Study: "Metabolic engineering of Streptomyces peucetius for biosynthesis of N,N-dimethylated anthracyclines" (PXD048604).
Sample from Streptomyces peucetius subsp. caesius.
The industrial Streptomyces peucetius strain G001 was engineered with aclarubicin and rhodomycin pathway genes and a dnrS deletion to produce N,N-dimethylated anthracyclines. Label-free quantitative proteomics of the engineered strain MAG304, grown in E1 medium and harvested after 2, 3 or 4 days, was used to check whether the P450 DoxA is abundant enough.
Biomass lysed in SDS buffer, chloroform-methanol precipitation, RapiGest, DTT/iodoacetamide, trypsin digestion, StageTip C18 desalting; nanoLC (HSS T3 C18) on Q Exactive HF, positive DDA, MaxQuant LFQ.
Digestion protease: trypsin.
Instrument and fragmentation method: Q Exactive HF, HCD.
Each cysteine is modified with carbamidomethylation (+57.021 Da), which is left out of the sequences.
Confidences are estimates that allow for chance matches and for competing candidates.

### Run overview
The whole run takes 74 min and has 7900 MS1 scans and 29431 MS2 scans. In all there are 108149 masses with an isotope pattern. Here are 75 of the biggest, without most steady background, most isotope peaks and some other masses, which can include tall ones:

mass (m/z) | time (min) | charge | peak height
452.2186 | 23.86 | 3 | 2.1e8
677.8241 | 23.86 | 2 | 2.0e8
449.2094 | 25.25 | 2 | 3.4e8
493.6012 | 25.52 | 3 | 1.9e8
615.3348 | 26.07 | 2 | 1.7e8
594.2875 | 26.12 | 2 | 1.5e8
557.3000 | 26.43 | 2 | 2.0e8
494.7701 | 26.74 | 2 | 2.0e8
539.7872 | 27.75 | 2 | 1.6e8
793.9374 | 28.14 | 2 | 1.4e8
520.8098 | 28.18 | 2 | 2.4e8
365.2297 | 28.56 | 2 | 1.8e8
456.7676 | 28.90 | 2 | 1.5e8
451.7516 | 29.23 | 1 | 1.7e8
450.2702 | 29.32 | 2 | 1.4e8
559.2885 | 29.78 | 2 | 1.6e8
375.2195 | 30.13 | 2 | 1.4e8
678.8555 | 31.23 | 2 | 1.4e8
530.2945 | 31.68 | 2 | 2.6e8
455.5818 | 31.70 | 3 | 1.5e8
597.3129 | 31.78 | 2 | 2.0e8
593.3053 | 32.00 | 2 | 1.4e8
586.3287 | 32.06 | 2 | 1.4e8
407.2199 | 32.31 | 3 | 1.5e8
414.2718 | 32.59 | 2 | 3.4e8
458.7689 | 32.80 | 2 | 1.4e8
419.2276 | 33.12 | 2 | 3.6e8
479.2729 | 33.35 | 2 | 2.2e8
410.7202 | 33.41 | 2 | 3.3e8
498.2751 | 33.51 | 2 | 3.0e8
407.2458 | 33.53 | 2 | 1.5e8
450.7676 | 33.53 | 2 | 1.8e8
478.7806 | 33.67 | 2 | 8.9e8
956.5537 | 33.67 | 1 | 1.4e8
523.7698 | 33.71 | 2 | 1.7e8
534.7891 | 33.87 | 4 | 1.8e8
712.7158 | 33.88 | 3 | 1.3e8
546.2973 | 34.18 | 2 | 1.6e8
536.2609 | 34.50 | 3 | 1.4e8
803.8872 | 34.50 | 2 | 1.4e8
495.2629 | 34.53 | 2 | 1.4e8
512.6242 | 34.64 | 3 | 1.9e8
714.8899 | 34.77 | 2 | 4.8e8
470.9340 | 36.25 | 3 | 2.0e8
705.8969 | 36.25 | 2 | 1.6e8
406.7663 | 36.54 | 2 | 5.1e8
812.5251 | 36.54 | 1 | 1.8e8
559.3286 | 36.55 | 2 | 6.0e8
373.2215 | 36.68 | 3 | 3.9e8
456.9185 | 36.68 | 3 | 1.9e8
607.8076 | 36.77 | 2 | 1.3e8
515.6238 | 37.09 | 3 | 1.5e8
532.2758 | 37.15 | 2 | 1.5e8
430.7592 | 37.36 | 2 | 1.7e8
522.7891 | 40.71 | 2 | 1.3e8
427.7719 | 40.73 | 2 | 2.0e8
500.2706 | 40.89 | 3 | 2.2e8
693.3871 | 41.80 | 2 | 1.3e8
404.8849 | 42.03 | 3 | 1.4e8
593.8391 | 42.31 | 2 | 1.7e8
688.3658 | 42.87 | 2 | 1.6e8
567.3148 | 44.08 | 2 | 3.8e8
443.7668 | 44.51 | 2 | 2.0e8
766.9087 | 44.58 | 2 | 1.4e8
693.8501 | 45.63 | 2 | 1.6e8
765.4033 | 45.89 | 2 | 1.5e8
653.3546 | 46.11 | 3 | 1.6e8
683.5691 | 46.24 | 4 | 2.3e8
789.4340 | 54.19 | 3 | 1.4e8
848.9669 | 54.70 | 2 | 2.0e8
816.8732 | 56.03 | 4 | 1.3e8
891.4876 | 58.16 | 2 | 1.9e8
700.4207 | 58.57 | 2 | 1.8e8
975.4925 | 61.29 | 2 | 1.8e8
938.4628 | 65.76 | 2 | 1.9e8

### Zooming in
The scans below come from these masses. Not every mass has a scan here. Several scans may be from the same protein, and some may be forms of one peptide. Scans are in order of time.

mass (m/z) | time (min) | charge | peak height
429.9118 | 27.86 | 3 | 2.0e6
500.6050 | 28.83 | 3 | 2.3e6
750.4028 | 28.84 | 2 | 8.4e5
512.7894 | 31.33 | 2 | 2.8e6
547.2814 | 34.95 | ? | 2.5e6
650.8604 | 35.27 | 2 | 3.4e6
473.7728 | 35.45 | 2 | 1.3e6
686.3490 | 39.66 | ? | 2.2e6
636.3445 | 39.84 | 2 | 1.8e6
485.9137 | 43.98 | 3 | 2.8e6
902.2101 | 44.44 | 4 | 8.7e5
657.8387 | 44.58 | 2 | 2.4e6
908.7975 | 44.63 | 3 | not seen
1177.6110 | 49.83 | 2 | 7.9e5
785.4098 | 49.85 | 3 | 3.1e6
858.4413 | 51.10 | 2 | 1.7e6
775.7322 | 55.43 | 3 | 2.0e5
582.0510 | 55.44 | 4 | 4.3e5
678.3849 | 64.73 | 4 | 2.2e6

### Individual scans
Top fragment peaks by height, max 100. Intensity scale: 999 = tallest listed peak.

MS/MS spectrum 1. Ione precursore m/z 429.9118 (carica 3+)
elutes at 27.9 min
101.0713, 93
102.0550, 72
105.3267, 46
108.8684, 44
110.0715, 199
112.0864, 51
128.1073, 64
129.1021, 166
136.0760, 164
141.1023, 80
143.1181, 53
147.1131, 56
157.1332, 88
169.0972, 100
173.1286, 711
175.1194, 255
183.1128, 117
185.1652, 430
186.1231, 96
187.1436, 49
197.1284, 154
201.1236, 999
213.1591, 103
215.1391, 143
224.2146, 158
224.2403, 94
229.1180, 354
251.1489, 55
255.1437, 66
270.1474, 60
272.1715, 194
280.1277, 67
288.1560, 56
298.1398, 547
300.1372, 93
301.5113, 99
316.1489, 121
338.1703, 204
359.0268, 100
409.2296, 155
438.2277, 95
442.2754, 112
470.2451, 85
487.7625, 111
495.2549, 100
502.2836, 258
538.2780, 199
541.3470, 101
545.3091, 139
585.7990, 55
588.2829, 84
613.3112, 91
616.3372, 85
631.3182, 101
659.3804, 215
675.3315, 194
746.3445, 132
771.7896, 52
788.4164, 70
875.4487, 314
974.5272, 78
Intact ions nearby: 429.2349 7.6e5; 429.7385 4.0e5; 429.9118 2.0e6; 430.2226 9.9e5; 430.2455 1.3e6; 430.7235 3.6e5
Interpreted peaks:
102.0550 imm(E)
110.0715 imm(H)
112.0864 imm(R-NH3)
175.1194 y1
185.1652 a2
213.1591 b2
255.1437 y2-NH3
270.1474 internal TVS-H2O
272.1715 y2
288.1560 internal TVS
338.1703 y5++
409.2296 y3
438.2277 y7++
487.7625 y8++
538.2780 y4
675.3315 y5
788.4164 y6
875.4487 y7
Proposed sequence: VLTVSLHEHPR 0.99
Source protein: Acetoin utilization protein AcuC (OGH68_20735, A0ABY6IL35)

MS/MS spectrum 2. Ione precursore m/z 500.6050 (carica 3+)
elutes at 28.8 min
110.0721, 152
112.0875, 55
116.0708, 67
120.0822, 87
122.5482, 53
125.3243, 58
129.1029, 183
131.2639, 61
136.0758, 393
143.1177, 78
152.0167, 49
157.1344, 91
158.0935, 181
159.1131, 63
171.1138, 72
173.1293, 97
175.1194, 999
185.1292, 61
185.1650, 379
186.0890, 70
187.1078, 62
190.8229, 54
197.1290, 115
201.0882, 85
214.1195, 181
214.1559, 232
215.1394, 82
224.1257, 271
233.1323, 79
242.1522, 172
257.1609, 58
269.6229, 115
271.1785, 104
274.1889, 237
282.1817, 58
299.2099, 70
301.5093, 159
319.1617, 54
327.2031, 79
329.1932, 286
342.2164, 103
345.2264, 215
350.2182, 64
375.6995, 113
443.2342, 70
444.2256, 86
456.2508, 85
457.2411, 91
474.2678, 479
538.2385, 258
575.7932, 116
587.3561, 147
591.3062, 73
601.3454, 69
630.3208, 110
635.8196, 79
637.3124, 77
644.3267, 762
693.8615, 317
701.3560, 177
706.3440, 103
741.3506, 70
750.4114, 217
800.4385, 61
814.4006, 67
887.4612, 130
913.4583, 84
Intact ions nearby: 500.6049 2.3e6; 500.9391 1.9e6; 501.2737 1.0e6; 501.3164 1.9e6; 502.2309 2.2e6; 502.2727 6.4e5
Interpreted peaks:
110.0721 imm(H)
112.0875 imm(R-NH3)
136.0758 imm(Y)
143.1177 internal AV-CO
158.0935 y1-NH3
171.1138 internal AV
175.1194 y1
185.1650 a2
201.0882 internal EA
257.1609 y2-NH3
274.1889 y2
345.2264 y3
350.2182 b3
375.6995 b6++
456.2508 y4-H2O
457.2411 y4-NH3
474.2678 y4
538.2385 internal HRED
575.7932 y9++
587.3561 y5
635.8196 y10-NH3++
644.3267 y10++
693.8615 y11++
750.4114 y6
913.4583 b7
Proposed sequence: LVHREDYIEAVR 0.85 / LVHREDYLEAVR 0.15
Source protein: Acetoin utilization protein AcuC (OGH68_20735, A0ABY6IL35)

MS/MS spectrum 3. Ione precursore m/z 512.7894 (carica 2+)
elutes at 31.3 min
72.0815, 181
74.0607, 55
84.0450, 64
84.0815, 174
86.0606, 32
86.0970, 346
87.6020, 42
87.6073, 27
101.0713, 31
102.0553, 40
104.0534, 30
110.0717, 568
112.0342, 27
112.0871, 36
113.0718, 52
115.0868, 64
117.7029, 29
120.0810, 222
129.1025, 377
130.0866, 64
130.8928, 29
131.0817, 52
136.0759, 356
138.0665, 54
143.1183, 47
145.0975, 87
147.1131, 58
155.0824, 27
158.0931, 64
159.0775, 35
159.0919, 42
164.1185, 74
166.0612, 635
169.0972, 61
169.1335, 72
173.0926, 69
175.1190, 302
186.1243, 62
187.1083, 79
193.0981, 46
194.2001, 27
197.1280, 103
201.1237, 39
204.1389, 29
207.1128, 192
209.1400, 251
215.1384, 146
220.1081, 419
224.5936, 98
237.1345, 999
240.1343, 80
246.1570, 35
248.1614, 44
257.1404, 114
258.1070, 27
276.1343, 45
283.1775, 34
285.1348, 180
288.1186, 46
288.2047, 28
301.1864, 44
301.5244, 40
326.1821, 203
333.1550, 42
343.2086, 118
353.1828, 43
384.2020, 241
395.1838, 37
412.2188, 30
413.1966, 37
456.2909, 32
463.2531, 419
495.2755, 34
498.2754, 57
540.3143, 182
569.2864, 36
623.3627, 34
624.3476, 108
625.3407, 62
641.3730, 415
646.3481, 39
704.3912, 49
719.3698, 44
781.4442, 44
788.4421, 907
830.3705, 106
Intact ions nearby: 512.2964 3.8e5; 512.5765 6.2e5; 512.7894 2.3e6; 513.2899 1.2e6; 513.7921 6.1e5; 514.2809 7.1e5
Interpreted peaks:
72.0815 imm(V)
84.0450 imm(Q-NH3)
86.0970 imm(L/I)
101.0713 imm(Q)
110.0717 imm(H)
112.0871 imm(R-NH3)
120.0810 imm(F)
158.0931 y1-NH3
169.0972 internal PA
175.1190 y1
209.1400 a2
237.1345 b2
246.1570 y2
257.1404 internal HF-CO
276.1343 internal FQ
285.1348 internal HF
326.1821 y3-NH3
333.1550 internal FQG
343.2086 y3
384.2020 b3
413.1966 internal HFQ
456.2909 y4
463.2531 y8++
569.2864 b5
624.3476 y6-NH3
641.3730 y6
788.4421 y7
Proposed sequence: VHFQGLPAR 0.99
Source protein: Urocanate hydratase (hutU, A0ABY6I677)

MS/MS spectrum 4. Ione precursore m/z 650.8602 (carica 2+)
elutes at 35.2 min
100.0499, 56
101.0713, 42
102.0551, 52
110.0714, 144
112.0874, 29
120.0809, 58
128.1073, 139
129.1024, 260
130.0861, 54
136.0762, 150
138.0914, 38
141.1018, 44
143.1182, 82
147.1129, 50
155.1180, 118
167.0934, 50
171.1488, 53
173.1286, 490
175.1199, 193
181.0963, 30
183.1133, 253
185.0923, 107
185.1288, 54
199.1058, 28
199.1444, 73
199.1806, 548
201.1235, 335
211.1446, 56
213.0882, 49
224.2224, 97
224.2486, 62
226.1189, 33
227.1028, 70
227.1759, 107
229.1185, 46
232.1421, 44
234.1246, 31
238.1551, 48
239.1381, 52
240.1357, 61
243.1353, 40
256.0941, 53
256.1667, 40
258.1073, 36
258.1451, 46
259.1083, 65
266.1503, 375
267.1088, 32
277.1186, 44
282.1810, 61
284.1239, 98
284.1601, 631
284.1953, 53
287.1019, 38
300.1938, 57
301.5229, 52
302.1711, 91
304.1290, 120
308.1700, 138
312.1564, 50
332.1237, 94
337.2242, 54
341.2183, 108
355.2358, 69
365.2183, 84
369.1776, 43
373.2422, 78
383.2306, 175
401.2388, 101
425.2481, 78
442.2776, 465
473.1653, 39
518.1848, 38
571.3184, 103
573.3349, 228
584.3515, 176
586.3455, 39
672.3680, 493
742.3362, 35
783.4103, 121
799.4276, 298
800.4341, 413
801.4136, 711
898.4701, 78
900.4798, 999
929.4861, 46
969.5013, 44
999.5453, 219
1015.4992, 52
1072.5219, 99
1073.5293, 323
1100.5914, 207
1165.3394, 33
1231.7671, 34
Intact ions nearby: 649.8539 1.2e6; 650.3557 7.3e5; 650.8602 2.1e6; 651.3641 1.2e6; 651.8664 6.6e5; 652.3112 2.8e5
Interpreted peaks:
102.0551 imm(E)
112.0874 imm(R-NH3)
171.1488 internal VV-CO
173.1286 a2
175.1199 y1
183.1133 b2-H2O
199.1058 internal EP-CO
199.1444 internal VV
201.1235 b2
211.1446 internal PL
227.1028 internal EP
229.1185 internal VE
232.1421 y2
282.1810 internal TVV-H2O
284.1601 b3-H2O
300.1938 internal TVV
302.1711 b3
373.2422 a4
383.2306 b4-H2O
401.2388 b4
425.2481 y4-NH3
442.2776 y4
571.3184 y5
672.3680 y6
783.4103 y7-H2O
801.4136 y7
900.4798 y8
999.5453 y9
1100.5914 y10
Proposed sequence: VTTVVETEPLGR 0.99
Source protein: Nucleotidyltransferase family protein (OGH68_16590, A0ABY6I9R4)

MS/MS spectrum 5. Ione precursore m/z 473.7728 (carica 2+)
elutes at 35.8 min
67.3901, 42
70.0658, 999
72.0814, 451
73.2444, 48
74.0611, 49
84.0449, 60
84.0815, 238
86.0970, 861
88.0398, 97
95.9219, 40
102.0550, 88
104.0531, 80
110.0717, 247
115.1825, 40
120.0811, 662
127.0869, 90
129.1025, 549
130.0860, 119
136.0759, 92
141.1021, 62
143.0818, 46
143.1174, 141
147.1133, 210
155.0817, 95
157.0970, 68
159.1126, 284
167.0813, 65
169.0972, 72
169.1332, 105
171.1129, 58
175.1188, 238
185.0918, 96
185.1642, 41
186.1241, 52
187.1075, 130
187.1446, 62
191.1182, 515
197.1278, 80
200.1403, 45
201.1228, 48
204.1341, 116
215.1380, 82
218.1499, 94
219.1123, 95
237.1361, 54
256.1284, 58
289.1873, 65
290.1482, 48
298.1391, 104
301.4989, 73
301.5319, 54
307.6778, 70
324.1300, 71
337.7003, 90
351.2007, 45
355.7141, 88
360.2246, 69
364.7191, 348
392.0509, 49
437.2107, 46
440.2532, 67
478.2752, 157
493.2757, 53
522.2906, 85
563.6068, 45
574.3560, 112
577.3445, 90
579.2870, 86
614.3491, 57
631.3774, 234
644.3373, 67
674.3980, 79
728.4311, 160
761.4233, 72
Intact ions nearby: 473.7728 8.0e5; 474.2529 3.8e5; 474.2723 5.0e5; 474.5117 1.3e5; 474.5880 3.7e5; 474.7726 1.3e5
Interpreted peaks:
70.0658 imm(P)
74.0611 imm(T)
84.0815 imm(K-NH3)
86.0970 imm(L/I)
120.0811 imm(F)
127.0869 internal PG-CO
129.1025 y1-H2O
130.0860 y1-NH3
143.0818 internal AA
147.1133 y1
155.0817 internal PG
187.1446 internal TL-CO
191.1182 a2
197.1278 internal TL-H2O
200.1403 y2-H2O
201.1228 y2-NH3
215.1380 internal TL
218.1499 y2
219.1123 b2
256.1284 internal PGT
289.1873 y3
307.6778 y7-NH3++
355.7141 y8-H2O++
360.2246 y4
364.7191 y8++
440.2532 internal PGTLA
574.3560 y6
614.3491 y7-NH3
631.3774 y7
728.4311 y8
Proposed sequence: AFPGTLAAAK 0.99

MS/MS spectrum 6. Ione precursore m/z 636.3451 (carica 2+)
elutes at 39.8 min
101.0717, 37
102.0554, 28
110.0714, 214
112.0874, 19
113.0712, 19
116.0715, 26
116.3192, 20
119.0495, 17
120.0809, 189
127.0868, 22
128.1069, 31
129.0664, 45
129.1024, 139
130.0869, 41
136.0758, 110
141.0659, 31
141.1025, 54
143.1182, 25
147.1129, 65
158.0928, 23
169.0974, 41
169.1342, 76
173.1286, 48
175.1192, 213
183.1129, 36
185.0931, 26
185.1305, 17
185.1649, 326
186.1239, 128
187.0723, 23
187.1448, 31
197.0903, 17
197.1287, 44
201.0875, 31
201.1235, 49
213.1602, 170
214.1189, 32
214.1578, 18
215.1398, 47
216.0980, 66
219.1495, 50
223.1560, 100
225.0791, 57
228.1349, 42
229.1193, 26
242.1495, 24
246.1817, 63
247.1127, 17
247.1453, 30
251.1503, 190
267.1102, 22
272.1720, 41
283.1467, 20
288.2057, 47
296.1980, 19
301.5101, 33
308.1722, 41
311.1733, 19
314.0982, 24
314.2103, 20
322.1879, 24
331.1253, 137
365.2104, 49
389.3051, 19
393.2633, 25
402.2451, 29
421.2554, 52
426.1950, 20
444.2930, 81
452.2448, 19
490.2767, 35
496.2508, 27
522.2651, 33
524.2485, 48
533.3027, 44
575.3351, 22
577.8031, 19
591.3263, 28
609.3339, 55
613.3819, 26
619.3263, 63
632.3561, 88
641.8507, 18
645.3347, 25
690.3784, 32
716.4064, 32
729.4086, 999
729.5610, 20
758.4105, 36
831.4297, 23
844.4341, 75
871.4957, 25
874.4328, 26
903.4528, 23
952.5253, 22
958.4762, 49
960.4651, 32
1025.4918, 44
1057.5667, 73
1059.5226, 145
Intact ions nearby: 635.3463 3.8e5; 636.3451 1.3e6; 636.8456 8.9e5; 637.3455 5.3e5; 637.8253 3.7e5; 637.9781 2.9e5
Interpreted peaks:
112.0874 imm(R-NH3)
158.0928 y1-NH3
175.1192 y1
185.1649 a2
213.1602 b2
288.2057 y2
296.1980 b3-H2O
308.1722 y6-NH3++
314.2103 b3
331.1253 internal TND
365.2104 y7++
444.2930 y4
575.3351 y5
577.8031 y11-H2O++
632.3561 y6
729.4086 y7
844.4341 y8
958.4762 y9
1059.5226 y10
Proposed sequence: VLTNDPGMGVIR 0.99
Source protein: Urocanate hydratase (hutU, A0ABY6I677)

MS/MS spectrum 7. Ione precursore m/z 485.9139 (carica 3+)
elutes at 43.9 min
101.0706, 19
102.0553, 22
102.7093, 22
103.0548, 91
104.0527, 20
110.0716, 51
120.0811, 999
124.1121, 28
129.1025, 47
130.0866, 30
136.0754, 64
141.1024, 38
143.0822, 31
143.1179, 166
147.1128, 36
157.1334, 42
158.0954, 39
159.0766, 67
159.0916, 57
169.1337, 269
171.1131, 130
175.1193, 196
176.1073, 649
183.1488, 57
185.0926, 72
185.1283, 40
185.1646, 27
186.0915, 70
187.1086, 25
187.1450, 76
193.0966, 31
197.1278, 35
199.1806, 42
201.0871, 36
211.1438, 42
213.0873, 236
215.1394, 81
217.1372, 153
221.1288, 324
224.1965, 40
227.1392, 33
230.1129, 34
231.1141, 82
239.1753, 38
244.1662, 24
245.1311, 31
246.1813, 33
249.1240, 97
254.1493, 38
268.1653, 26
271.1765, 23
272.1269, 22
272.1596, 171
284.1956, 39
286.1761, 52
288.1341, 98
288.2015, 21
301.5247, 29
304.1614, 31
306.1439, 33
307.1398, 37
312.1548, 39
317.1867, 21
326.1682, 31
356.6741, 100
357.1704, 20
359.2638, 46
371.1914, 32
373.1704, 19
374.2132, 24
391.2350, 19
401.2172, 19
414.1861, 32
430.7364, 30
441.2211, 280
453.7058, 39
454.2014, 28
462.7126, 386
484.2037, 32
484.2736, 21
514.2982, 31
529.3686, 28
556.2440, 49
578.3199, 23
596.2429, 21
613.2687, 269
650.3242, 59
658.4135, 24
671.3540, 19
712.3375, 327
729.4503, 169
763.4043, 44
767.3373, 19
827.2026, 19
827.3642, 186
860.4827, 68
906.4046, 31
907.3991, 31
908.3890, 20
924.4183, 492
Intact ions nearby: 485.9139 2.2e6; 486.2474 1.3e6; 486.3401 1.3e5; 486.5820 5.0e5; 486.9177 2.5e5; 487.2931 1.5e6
Interpreted peaks:
102.0553 imm(E)
110.0716 imm(H)
120.0811 imm(F)
143.1179 internal GL-CO
159.0766 internal TG
171.1131 internal GL
175.1193 y1
183.1488 internal LP-CO
185.0926 internal PD-CO
211.1438 internal LP
213.0873 internal PD
221.1288 a2
231.1141 b2-H2O
249.1240 b2
254.1493 internal TGL-H2O
272.1269 internal DVG
272.1596 internal TGL
284.1956 internal GLL
288.1341 b3-H2O
304.1614 y2
306.1439 b3
307.1398 y5++
312.1548 internal PDV
356.6741 y6++
401.2172 b4-H2O
414.1861 y7++
441.2211 y3
453.7058 y8-H2O++
454.2014 y8-NH3++
462.7126 y8++
484.2037 internal PDVGD
514.2982 b5-H2O
556.2440 y4
596.2429 y5-NH3
613.2687 y5
712.3375 y6
827.3642 y7
906.4046 y8-H2O
907.3991 y8-NH3
924.4183 y8
Proposed sequence: FTGLLPDVGDHER 0.99
Source protein: Nucleotidyltransferase family protein (OGH68_16590, A0ABY6I9R4)

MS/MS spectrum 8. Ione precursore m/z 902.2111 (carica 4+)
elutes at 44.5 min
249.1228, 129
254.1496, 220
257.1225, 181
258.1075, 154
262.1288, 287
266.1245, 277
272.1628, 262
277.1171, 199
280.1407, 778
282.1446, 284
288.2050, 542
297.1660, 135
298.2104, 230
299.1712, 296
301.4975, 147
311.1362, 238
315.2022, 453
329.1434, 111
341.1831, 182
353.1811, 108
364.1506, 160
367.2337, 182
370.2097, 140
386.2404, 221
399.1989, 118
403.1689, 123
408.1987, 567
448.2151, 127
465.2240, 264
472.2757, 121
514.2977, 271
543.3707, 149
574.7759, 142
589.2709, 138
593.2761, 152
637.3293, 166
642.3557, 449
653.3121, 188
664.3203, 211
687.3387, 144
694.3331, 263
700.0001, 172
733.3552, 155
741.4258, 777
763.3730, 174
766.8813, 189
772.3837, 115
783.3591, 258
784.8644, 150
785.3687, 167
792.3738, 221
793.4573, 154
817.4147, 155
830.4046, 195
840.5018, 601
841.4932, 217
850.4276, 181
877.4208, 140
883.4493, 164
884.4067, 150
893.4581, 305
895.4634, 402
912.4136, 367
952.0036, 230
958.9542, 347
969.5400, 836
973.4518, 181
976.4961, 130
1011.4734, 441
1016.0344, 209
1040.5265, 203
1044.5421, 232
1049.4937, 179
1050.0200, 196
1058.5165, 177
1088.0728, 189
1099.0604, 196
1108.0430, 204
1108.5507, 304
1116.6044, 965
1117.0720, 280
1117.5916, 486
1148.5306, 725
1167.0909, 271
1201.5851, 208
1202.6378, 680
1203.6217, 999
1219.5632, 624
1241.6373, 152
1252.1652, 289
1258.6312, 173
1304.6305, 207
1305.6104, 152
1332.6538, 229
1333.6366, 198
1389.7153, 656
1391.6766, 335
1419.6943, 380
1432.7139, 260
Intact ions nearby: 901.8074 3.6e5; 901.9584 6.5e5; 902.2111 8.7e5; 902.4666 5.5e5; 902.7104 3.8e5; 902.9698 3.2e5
Interpreted peaks:
257.1225 internal AQG
262.1288 b3-H2O
280.1407 b3
315.2022 y3
341.1831 internal PAAT
364.1506 internal SFE
386.2404 y4
399.1989 internal QQAA
408.1987 b4
465.2240 b5
514.2977 y5
593.2761 b7
642.3557 y6
653.3121 b15++
664.3203 b8
741.4258 y7
792.3738 b9
840.5018 y8
969.5400 y9
1058.5165 b24++
1108.0430 b25++
1108.5507 b25++ 13C
1116.6044 y10
1203.6217 y11
1305.6104 b15
1389.7153 y12
Proposed sequence: AAHQGGAAQGGGGERPKPAATGSTVWSFEVVQQAAPK as its M+2 isotope 0.99

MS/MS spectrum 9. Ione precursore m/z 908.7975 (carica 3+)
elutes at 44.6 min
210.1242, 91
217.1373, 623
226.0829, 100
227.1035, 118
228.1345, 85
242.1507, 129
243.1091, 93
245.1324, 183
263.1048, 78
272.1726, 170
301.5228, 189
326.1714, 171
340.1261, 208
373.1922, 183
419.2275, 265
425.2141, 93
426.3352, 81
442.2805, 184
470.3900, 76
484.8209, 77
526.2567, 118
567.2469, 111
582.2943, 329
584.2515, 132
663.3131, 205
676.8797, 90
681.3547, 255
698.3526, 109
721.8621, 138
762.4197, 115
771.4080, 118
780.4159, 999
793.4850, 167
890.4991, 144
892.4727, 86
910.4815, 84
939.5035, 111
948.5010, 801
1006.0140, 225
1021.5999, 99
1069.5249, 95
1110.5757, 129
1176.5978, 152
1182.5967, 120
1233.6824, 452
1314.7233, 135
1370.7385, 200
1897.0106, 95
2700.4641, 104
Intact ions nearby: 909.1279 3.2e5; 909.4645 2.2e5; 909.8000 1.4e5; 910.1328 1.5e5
Interpreted peaks:
217.1373 a2
227.1035 internal PE
228.1345 internal NL
242.1507 internal LQ
243.1091 internal QN
245.1324 b2
326.1714 internal LDP
373.1922 b3
419.2275 y5
582.2943 y6
584.2515 b5-NH3
663.3131 internal PEVAEH
676.8797 y13-H2O++
681.3547 y7
762.4197 y8-H2O
780.4159 y8
939.5035 y18-H2O++
948.5010 y18++
1006.0140 y19++
1021.5999 y10
1110.5757 y21-H2O++
1176.5978 y22++
1233.6824 y12
1370.7385 y13
Proposed sequence: MLQNNLDPEVAEHPDKLVVYGGTGK 0.90
Source protein: Urocanate hydratase (hutU, A0ABY6I677)

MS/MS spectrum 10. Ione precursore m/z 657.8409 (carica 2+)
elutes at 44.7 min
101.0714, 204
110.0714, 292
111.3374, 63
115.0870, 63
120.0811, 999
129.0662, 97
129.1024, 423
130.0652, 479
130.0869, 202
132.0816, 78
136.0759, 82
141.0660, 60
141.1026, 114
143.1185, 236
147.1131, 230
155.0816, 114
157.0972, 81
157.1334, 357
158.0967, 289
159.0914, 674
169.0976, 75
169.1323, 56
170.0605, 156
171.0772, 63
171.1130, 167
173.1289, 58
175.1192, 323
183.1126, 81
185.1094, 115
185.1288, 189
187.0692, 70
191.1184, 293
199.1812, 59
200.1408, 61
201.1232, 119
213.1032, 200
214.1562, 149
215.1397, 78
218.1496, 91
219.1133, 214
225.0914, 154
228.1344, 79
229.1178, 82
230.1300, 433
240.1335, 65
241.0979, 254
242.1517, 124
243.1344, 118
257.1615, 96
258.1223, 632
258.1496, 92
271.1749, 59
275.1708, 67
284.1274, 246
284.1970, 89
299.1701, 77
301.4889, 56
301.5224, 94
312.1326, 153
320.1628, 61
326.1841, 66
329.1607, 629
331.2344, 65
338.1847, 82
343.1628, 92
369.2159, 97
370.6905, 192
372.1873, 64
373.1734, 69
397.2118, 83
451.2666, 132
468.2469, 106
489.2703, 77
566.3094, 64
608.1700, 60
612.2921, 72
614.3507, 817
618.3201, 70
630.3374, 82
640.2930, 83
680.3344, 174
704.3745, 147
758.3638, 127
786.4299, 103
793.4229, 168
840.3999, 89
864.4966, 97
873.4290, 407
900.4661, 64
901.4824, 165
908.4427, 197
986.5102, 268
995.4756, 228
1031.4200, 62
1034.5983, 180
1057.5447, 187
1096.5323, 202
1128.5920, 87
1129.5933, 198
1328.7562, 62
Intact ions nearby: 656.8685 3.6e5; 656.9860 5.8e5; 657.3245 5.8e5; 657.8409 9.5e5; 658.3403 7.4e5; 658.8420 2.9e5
Interpreted peaks:
129.1024 y1-H2O
130.0869 y1-NH3
147.1131 y1
159.0914 imm(W)
200.1408 y2-H2O
201.1232 y2-NH3
218.1496 y2
230.1300 a2
258.1223 b2
299.1701 y6-NH3++
329.1607 b3
331.2344 y3
373.1734 internal LSGD
468.2469 internal PADIA
614.3507 y6
873.4290 y9
986.5102 y10
1057.5447 y11
1128.5920 y12
Proposed sequence: WAALSGDPADIAK 0.99
Source protein: Urocanate hydratase (hutU, A0ABY6I677)
Likely interfering peptide: FATSDLNDLYR (2+, m/z 657.82): y1 175.1192, b2 219.1133, b3 320.1628, y2 338.1847, y3 451.2666, y5 680.3344, y6 793.4229, y7 908.4427, y8 995.4756, y9 1096.5323

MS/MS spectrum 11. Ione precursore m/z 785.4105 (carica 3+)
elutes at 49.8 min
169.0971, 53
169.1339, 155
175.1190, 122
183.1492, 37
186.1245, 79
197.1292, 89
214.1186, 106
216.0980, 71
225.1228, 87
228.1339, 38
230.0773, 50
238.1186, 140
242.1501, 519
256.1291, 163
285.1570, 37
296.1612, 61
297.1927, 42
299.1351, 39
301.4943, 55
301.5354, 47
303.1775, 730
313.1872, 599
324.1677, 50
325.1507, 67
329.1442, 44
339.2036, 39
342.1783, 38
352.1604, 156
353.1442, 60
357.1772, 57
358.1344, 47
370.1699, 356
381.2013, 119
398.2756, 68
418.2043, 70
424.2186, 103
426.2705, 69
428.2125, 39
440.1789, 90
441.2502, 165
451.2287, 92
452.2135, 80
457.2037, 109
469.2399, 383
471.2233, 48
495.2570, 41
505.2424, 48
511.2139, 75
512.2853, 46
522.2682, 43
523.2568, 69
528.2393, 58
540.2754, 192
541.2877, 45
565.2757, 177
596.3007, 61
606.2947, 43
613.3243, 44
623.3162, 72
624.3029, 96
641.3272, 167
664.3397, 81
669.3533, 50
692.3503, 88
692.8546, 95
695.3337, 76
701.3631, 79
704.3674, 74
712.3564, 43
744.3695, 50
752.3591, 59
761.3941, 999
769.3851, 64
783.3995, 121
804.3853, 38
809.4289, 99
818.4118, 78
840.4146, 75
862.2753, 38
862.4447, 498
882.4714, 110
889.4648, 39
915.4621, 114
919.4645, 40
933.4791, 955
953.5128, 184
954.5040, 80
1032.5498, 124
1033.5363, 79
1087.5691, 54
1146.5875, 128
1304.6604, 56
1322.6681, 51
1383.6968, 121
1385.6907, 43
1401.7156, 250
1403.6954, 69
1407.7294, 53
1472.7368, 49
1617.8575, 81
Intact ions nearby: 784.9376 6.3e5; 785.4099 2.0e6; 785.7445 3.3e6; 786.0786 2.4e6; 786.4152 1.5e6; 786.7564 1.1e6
Interpreted peaks:
169.0971 internal AP
169.1339 internal PV-CO
175.1190 y1
186.1245 internal NV-CO
197.1292 internal PV
214.1186 internal NV
216.0980 internal TN
225.1228 b2-NH3
230.0773 internal DN
238.1186 internal PGT-H2O
242.1501 b2
256.1291 internal PGT
285.1570 internal NVA
296.1612 b3-NH3
303.1775 y3
313.1872 b3
329.1442 internal DNV
357.1772 internal IGAD
358.1344 internal GADN
370.1699 internal PGTN
381.2013 y7++
398.2756 a4
418.2043 y4
426.2705 b4
469.2399 internal PGTNV
540.2754 internal PGTNVA
565.2757 y5
664.3397 y6
669.3533 b7
692.3503 y14-H2O++
692.8546 y14-NH3++
701.3631 y14++
744.3695 y7-NH3
761.3941 y7
783.3995 b8
862.4447 y8
882.4714 b9
915.4621 y9-H2O
933.4791 y9
953.5128 b10
1032.5498 y10
1033.5363 b11-NH3
1146.5875 y11
1304.6604 y13
1322.6681 b14
1383.6968 y14-H2O
1401.7156 y14
1472.7368 y15
Proposed sequence: LQAIGADNVAPGTNVATPVFDGAR 0.99

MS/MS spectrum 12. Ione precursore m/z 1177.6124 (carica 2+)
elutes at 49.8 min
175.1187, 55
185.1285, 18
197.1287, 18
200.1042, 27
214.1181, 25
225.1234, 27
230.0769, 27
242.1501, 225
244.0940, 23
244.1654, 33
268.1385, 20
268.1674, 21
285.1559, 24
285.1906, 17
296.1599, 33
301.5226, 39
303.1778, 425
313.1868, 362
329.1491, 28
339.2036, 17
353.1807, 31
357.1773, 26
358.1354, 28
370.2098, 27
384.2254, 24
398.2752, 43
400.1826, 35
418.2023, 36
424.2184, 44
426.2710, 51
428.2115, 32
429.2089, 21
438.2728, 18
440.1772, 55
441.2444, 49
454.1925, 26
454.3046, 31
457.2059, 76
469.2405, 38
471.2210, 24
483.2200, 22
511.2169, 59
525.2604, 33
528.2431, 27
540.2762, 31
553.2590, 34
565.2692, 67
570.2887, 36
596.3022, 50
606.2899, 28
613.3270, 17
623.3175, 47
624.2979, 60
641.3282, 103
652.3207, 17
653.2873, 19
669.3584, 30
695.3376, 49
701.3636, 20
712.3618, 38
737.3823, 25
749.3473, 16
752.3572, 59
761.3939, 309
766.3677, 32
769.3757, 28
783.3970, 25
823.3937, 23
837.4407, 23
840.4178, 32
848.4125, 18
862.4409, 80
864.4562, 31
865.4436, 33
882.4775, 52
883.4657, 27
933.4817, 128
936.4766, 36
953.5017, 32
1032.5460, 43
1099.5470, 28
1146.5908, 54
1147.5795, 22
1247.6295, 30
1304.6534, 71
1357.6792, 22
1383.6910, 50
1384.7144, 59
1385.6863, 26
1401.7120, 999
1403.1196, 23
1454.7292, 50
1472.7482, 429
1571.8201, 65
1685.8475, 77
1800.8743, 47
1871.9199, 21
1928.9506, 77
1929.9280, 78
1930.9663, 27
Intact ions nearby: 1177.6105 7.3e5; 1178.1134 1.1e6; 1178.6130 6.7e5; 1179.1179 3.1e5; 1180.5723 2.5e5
The same neutral mass as scan 11, at another charge and at about the same time. Recurring here: that scan's y8, y9, y10, y11, y13, y14, y14++ and y15.
Interpreted peaks:
175.1187 y1
185.1285 internal AI
197.1287 internal PV
200.1042 internal QA
214.1181 internal NV
225.1234 b2-NH3
230.0769 internal DN
242.1501 b2
244.0940 internal GAD
268.1674 internal VAP
285.1559 internal NVA
285.1906 a3
296.1599 b3-NH3
303.1778 y3
313.1868 b3
357.1773 internal IGAD
358.1354 internal GADN
370.2098 internal QAIG
398.2752 a4
400.1826 internal ADNV
418.2023 y4
426.2710 b4
469.2405 internal PGTNV
540.2762 internal PGTNVA
565.2692 y5
652.3207 b7-NH3
669.3584 b7
701.3636 y14++
761.3939 y7
766.3677 b8-NH3
783.3970 b8
862.4409 y8
864.4562 b9-H2O
865.4436 b9-NH3
882.4775 b9
933.4817 y9
936.4766 y19++
953.5017 b10
1032.5460 y10
1146.5908 y11
1247.6295 y12
1304.6534 y13
1383.6910 y14-H2O
1401.7120 y14
1454.7292 y15-H2O
1472.7482 y15
1571.8201 y16
1685.8475 y17
1800.8743 y18
1871.9199 y19
1928.9506 y20
Proposed sequence: LQAIGADNVAPGTNVATPVFDGAR 0.99

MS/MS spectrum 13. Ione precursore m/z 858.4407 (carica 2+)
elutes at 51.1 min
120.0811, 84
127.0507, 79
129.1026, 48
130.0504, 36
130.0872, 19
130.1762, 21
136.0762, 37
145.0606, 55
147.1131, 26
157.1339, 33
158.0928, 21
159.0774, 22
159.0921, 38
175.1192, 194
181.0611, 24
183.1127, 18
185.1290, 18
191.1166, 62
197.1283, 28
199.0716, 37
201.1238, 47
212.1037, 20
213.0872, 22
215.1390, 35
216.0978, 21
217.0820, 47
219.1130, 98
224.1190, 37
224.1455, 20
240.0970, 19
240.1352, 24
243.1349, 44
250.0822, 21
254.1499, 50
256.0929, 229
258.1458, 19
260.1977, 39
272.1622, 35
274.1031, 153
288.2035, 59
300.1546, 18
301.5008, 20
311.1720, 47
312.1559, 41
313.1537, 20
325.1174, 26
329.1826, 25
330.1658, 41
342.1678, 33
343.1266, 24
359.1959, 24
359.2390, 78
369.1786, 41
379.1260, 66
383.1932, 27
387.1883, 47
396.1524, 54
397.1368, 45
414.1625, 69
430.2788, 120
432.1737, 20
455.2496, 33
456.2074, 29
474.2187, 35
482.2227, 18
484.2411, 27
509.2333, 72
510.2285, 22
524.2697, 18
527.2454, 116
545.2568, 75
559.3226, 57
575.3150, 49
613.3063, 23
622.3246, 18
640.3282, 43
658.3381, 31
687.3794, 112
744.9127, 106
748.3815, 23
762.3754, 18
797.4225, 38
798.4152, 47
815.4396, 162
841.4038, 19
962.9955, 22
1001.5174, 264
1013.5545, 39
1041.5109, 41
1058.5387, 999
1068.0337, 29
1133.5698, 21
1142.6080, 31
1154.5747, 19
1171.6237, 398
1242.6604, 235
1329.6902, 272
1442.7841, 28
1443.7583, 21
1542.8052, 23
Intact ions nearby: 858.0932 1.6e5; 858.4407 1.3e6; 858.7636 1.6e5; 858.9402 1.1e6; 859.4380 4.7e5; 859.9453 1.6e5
Interpreted peaks:
127.0507 b2-H2O
145.0606 b2
157.1339 internal AL-CO
158.0928 y1-NH3
159.0774 internal SA
159.0921 imm(W)
175.1192 y1
183.1127 internal LS-H2O
185.1290 internal AL
199.0716 internal SE-H2O
201.1238 internal LS
215.1390 internal EL-CO
217.0820 internal SE
243.1349 internal EL
254.1499 internal LSA-H2O
256.0929 b3-H2O
272.1622 internal LSA
274.1031 b3
288.2035 y2
312.1559 internal SEL-H2O
329.1826 internal SALG
330.1658 internal SEL
359.1959 a4
359.2390 y3
369.1786 b4-H2O
387.1883 b4
430.2788 y4
456.2074 b5-H2O
474.2187 b5
527.2454 b6-H2O
545.2568 b6
559.3226 y5
640.3282 b7-H2O
658.3381 b7
687.3794 y6
797.4225 y7-H2O
798.4152 y7-NH3
815.4396 y7
1001.5174 y8
1041.5109 y9-NH3
1058.5387 y9
1171.6237 y10
1242.6604 y11
1329.6902 y12
1442.7841 y13
Proposed sequence: GSELSALGWQQEAALR 0.99
Source protein: Urocanate hydratase (hutU, A0ABY6I677)

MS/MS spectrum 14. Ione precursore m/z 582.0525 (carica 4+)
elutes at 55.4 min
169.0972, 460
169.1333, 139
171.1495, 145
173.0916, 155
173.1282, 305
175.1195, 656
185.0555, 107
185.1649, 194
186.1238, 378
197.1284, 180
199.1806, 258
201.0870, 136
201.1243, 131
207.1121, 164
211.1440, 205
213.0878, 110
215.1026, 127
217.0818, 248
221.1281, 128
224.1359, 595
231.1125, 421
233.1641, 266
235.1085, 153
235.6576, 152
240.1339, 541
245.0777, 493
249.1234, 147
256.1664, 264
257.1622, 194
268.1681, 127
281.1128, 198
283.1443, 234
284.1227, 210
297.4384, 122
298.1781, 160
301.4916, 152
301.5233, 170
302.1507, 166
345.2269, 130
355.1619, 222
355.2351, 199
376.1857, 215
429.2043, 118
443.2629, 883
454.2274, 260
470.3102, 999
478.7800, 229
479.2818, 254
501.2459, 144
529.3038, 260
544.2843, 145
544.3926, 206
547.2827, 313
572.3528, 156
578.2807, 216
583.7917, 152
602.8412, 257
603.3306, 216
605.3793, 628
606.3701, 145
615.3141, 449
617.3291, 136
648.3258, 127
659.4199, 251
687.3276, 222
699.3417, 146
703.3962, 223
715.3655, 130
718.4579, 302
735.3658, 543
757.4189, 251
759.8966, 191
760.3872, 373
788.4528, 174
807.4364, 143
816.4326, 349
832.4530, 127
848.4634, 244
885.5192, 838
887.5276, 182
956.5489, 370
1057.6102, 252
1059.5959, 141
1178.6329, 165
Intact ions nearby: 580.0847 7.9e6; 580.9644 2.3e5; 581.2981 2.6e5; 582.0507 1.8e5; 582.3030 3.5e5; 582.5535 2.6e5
Interpreted peaks:
233.1641 a2
240.1339 internal PAA
284.1227 internal DPA
355.1619 internal DPAA
376.1857 b3
443.2629 y7++
454.2274 internal PAAVD
478.7800 y8++
479.2818 y8++ 13C
529.3038 y9++
544.2843 b5
544.3926 y4
602.8412 y10++
615.3141 b6
659.4199 y5
788.4528 y6
885.5192 y7
956.5489 y8
1057.6102 y9
Proposed sequence: IFDPAAVDEYFTAPEDIKRK 0.99

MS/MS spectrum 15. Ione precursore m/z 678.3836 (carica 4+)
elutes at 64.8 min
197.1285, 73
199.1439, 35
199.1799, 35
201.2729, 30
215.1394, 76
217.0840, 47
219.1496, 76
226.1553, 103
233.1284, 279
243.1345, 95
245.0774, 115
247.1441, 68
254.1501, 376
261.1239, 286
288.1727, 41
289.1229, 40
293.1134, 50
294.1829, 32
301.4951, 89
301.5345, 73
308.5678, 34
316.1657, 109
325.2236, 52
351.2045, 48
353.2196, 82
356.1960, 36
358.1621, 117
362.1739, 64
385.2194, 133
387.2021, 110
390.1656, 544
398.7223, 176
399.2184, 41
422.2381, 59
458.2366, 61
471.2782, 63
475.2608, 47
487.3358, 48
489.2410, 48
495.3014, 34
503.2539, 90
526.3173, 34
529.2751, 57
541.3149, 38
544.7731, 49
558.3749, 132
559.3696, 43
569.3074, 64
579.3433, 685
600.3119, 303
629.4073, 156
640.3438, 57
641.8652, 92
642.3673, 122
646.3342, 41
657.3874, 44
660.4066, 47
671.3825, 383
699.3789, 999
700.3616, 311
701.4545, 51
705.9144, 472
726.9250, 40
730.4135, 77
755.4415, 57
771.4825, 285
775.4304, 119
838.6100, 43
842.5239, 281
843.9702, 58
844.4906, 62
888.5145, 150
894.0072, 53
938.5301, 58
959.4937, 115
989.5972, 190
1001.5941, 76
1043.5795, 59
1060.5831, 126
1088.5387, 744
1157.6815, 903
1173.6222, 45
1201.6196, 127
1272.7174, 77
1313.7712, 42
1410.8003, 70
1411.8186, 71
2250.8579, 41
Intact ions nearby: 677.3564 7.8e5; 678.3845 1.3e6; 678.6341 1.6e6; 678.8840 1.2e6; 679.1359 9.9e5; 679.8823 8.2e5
Interpreted peaks:
197.1285 internal VP
215.1394 internal EI-CO
233.1284 internal PY-CO
243.1345 internal EI
254.1501 internal GVP
261.1239 internal PY
293.1134 internal YE
316.1657 internal PAF
351.2045 internal PGVP
353.2196 internal VPGV
385.2194 b3
387.2021 internal PAFA
390.1656 internal PYE
398.7223 b8++
422.2381 internal PGVPA
458.2366 internal PAFAA
487.3358 y4
495.3014 y10++
503.2539 internal PYEI
529.2751 internal PAFAAA
544.7731 b10++
558.3749 y5
569.3074 internal PGVPAF
579.3433 y12++
600.3119 b6
629.4073 y6
657.3874 y14++
671.3825 y20+++
699.3789 b7
705.9144 y15++
755.4415 y16++
771.4825 y8
842.5239 y9
959.4937 b9
989.5972 y10
1088.5387 b10
1157.6815 y12
1173.6222 a11
1201.6196 b11
1313.7712 y14
Proposed sequence: RLDSAGVPYEIVPGVPAFAAAAAALKR 0.99

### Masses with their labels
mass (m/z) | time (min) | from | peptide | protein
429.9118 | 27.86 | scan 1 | VLTVSLHEHPR | Acetoin utilization protein AcuC (A0ABY6IL35)
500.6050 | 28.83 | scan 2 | LVHREDYIEAVR | Acetoin utilization protein AcuC (A0ABY6IL35)
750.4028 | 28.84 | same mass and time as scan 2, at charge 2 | LVHREDYIEAVR | Acetoin utilization protein AcuC (A0ABY6IL35)
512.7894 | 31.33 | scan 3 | VHFQGLPAR | hutU
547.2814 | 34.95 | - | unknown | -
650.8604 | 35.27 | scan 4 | VTTVVETEPLGR | Nucleotidyltransferase family protein (A0ABY6I9R4)
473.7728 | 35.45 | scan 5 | AFPGTLAAAK | -
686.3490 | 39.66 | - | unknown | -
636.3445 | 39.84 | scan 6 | VLTNDPGMGVIR | hutU
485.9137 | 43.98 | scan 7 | FTGLLPDVGDHER | Nucleotidyltransferase family protein (A0ABY6I9R4)
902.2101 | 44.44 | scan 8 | AAHQGGAAQGGGGERPKPAATGSTVWSFEVVQQAAPK as its M+2 isotope | -
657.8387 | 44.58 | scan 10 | WAALSGDPADIAK | hutU
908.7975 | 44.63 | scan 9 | MLQNNLDPEVAEHPDKLVVYGGTGK | hutU
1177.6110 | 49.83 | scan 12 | LQAIGADNVAPGTNVATPVFDGAR | -
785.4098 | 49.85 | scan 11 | LQAIGADNVAPGTNVATPVFDGAR | -
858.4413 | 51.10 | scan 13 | GSELSALGWQQEAALR | hutU
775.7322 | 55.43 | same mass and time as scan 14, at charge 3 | IFDPAAVDEYFTAPEDIKRK | -
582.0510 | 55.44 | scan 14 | IFDPAAVDEYFTAPEDIKRK | -
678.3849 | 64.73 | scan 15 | RLDSAGVPYEIVPGVPAFAAAAAALKR | -

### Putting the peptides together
- Scans 1 and 2: 2 peptides of Acetoin utilization protein AcuC (OGH68_20735, A0ABY6IL35). These scans cover residues 53-64 and 178-188 of its 384 residues.
- Scans 3, 6, 9, 10 and 13: 5 peptides of Urocanate hydratase (hutU, A0ABY6I677). These scans cover residues 12-52, 357-369, 395-403 and 515-526 of its 554 residues.
- Scans 4 and 7: 2 peptides of Nucleotidyltransferase family protein (OGH68_16590, A0ABY6I9R4). These scans cover residues 82-93 and 184-196 of its 240 residues.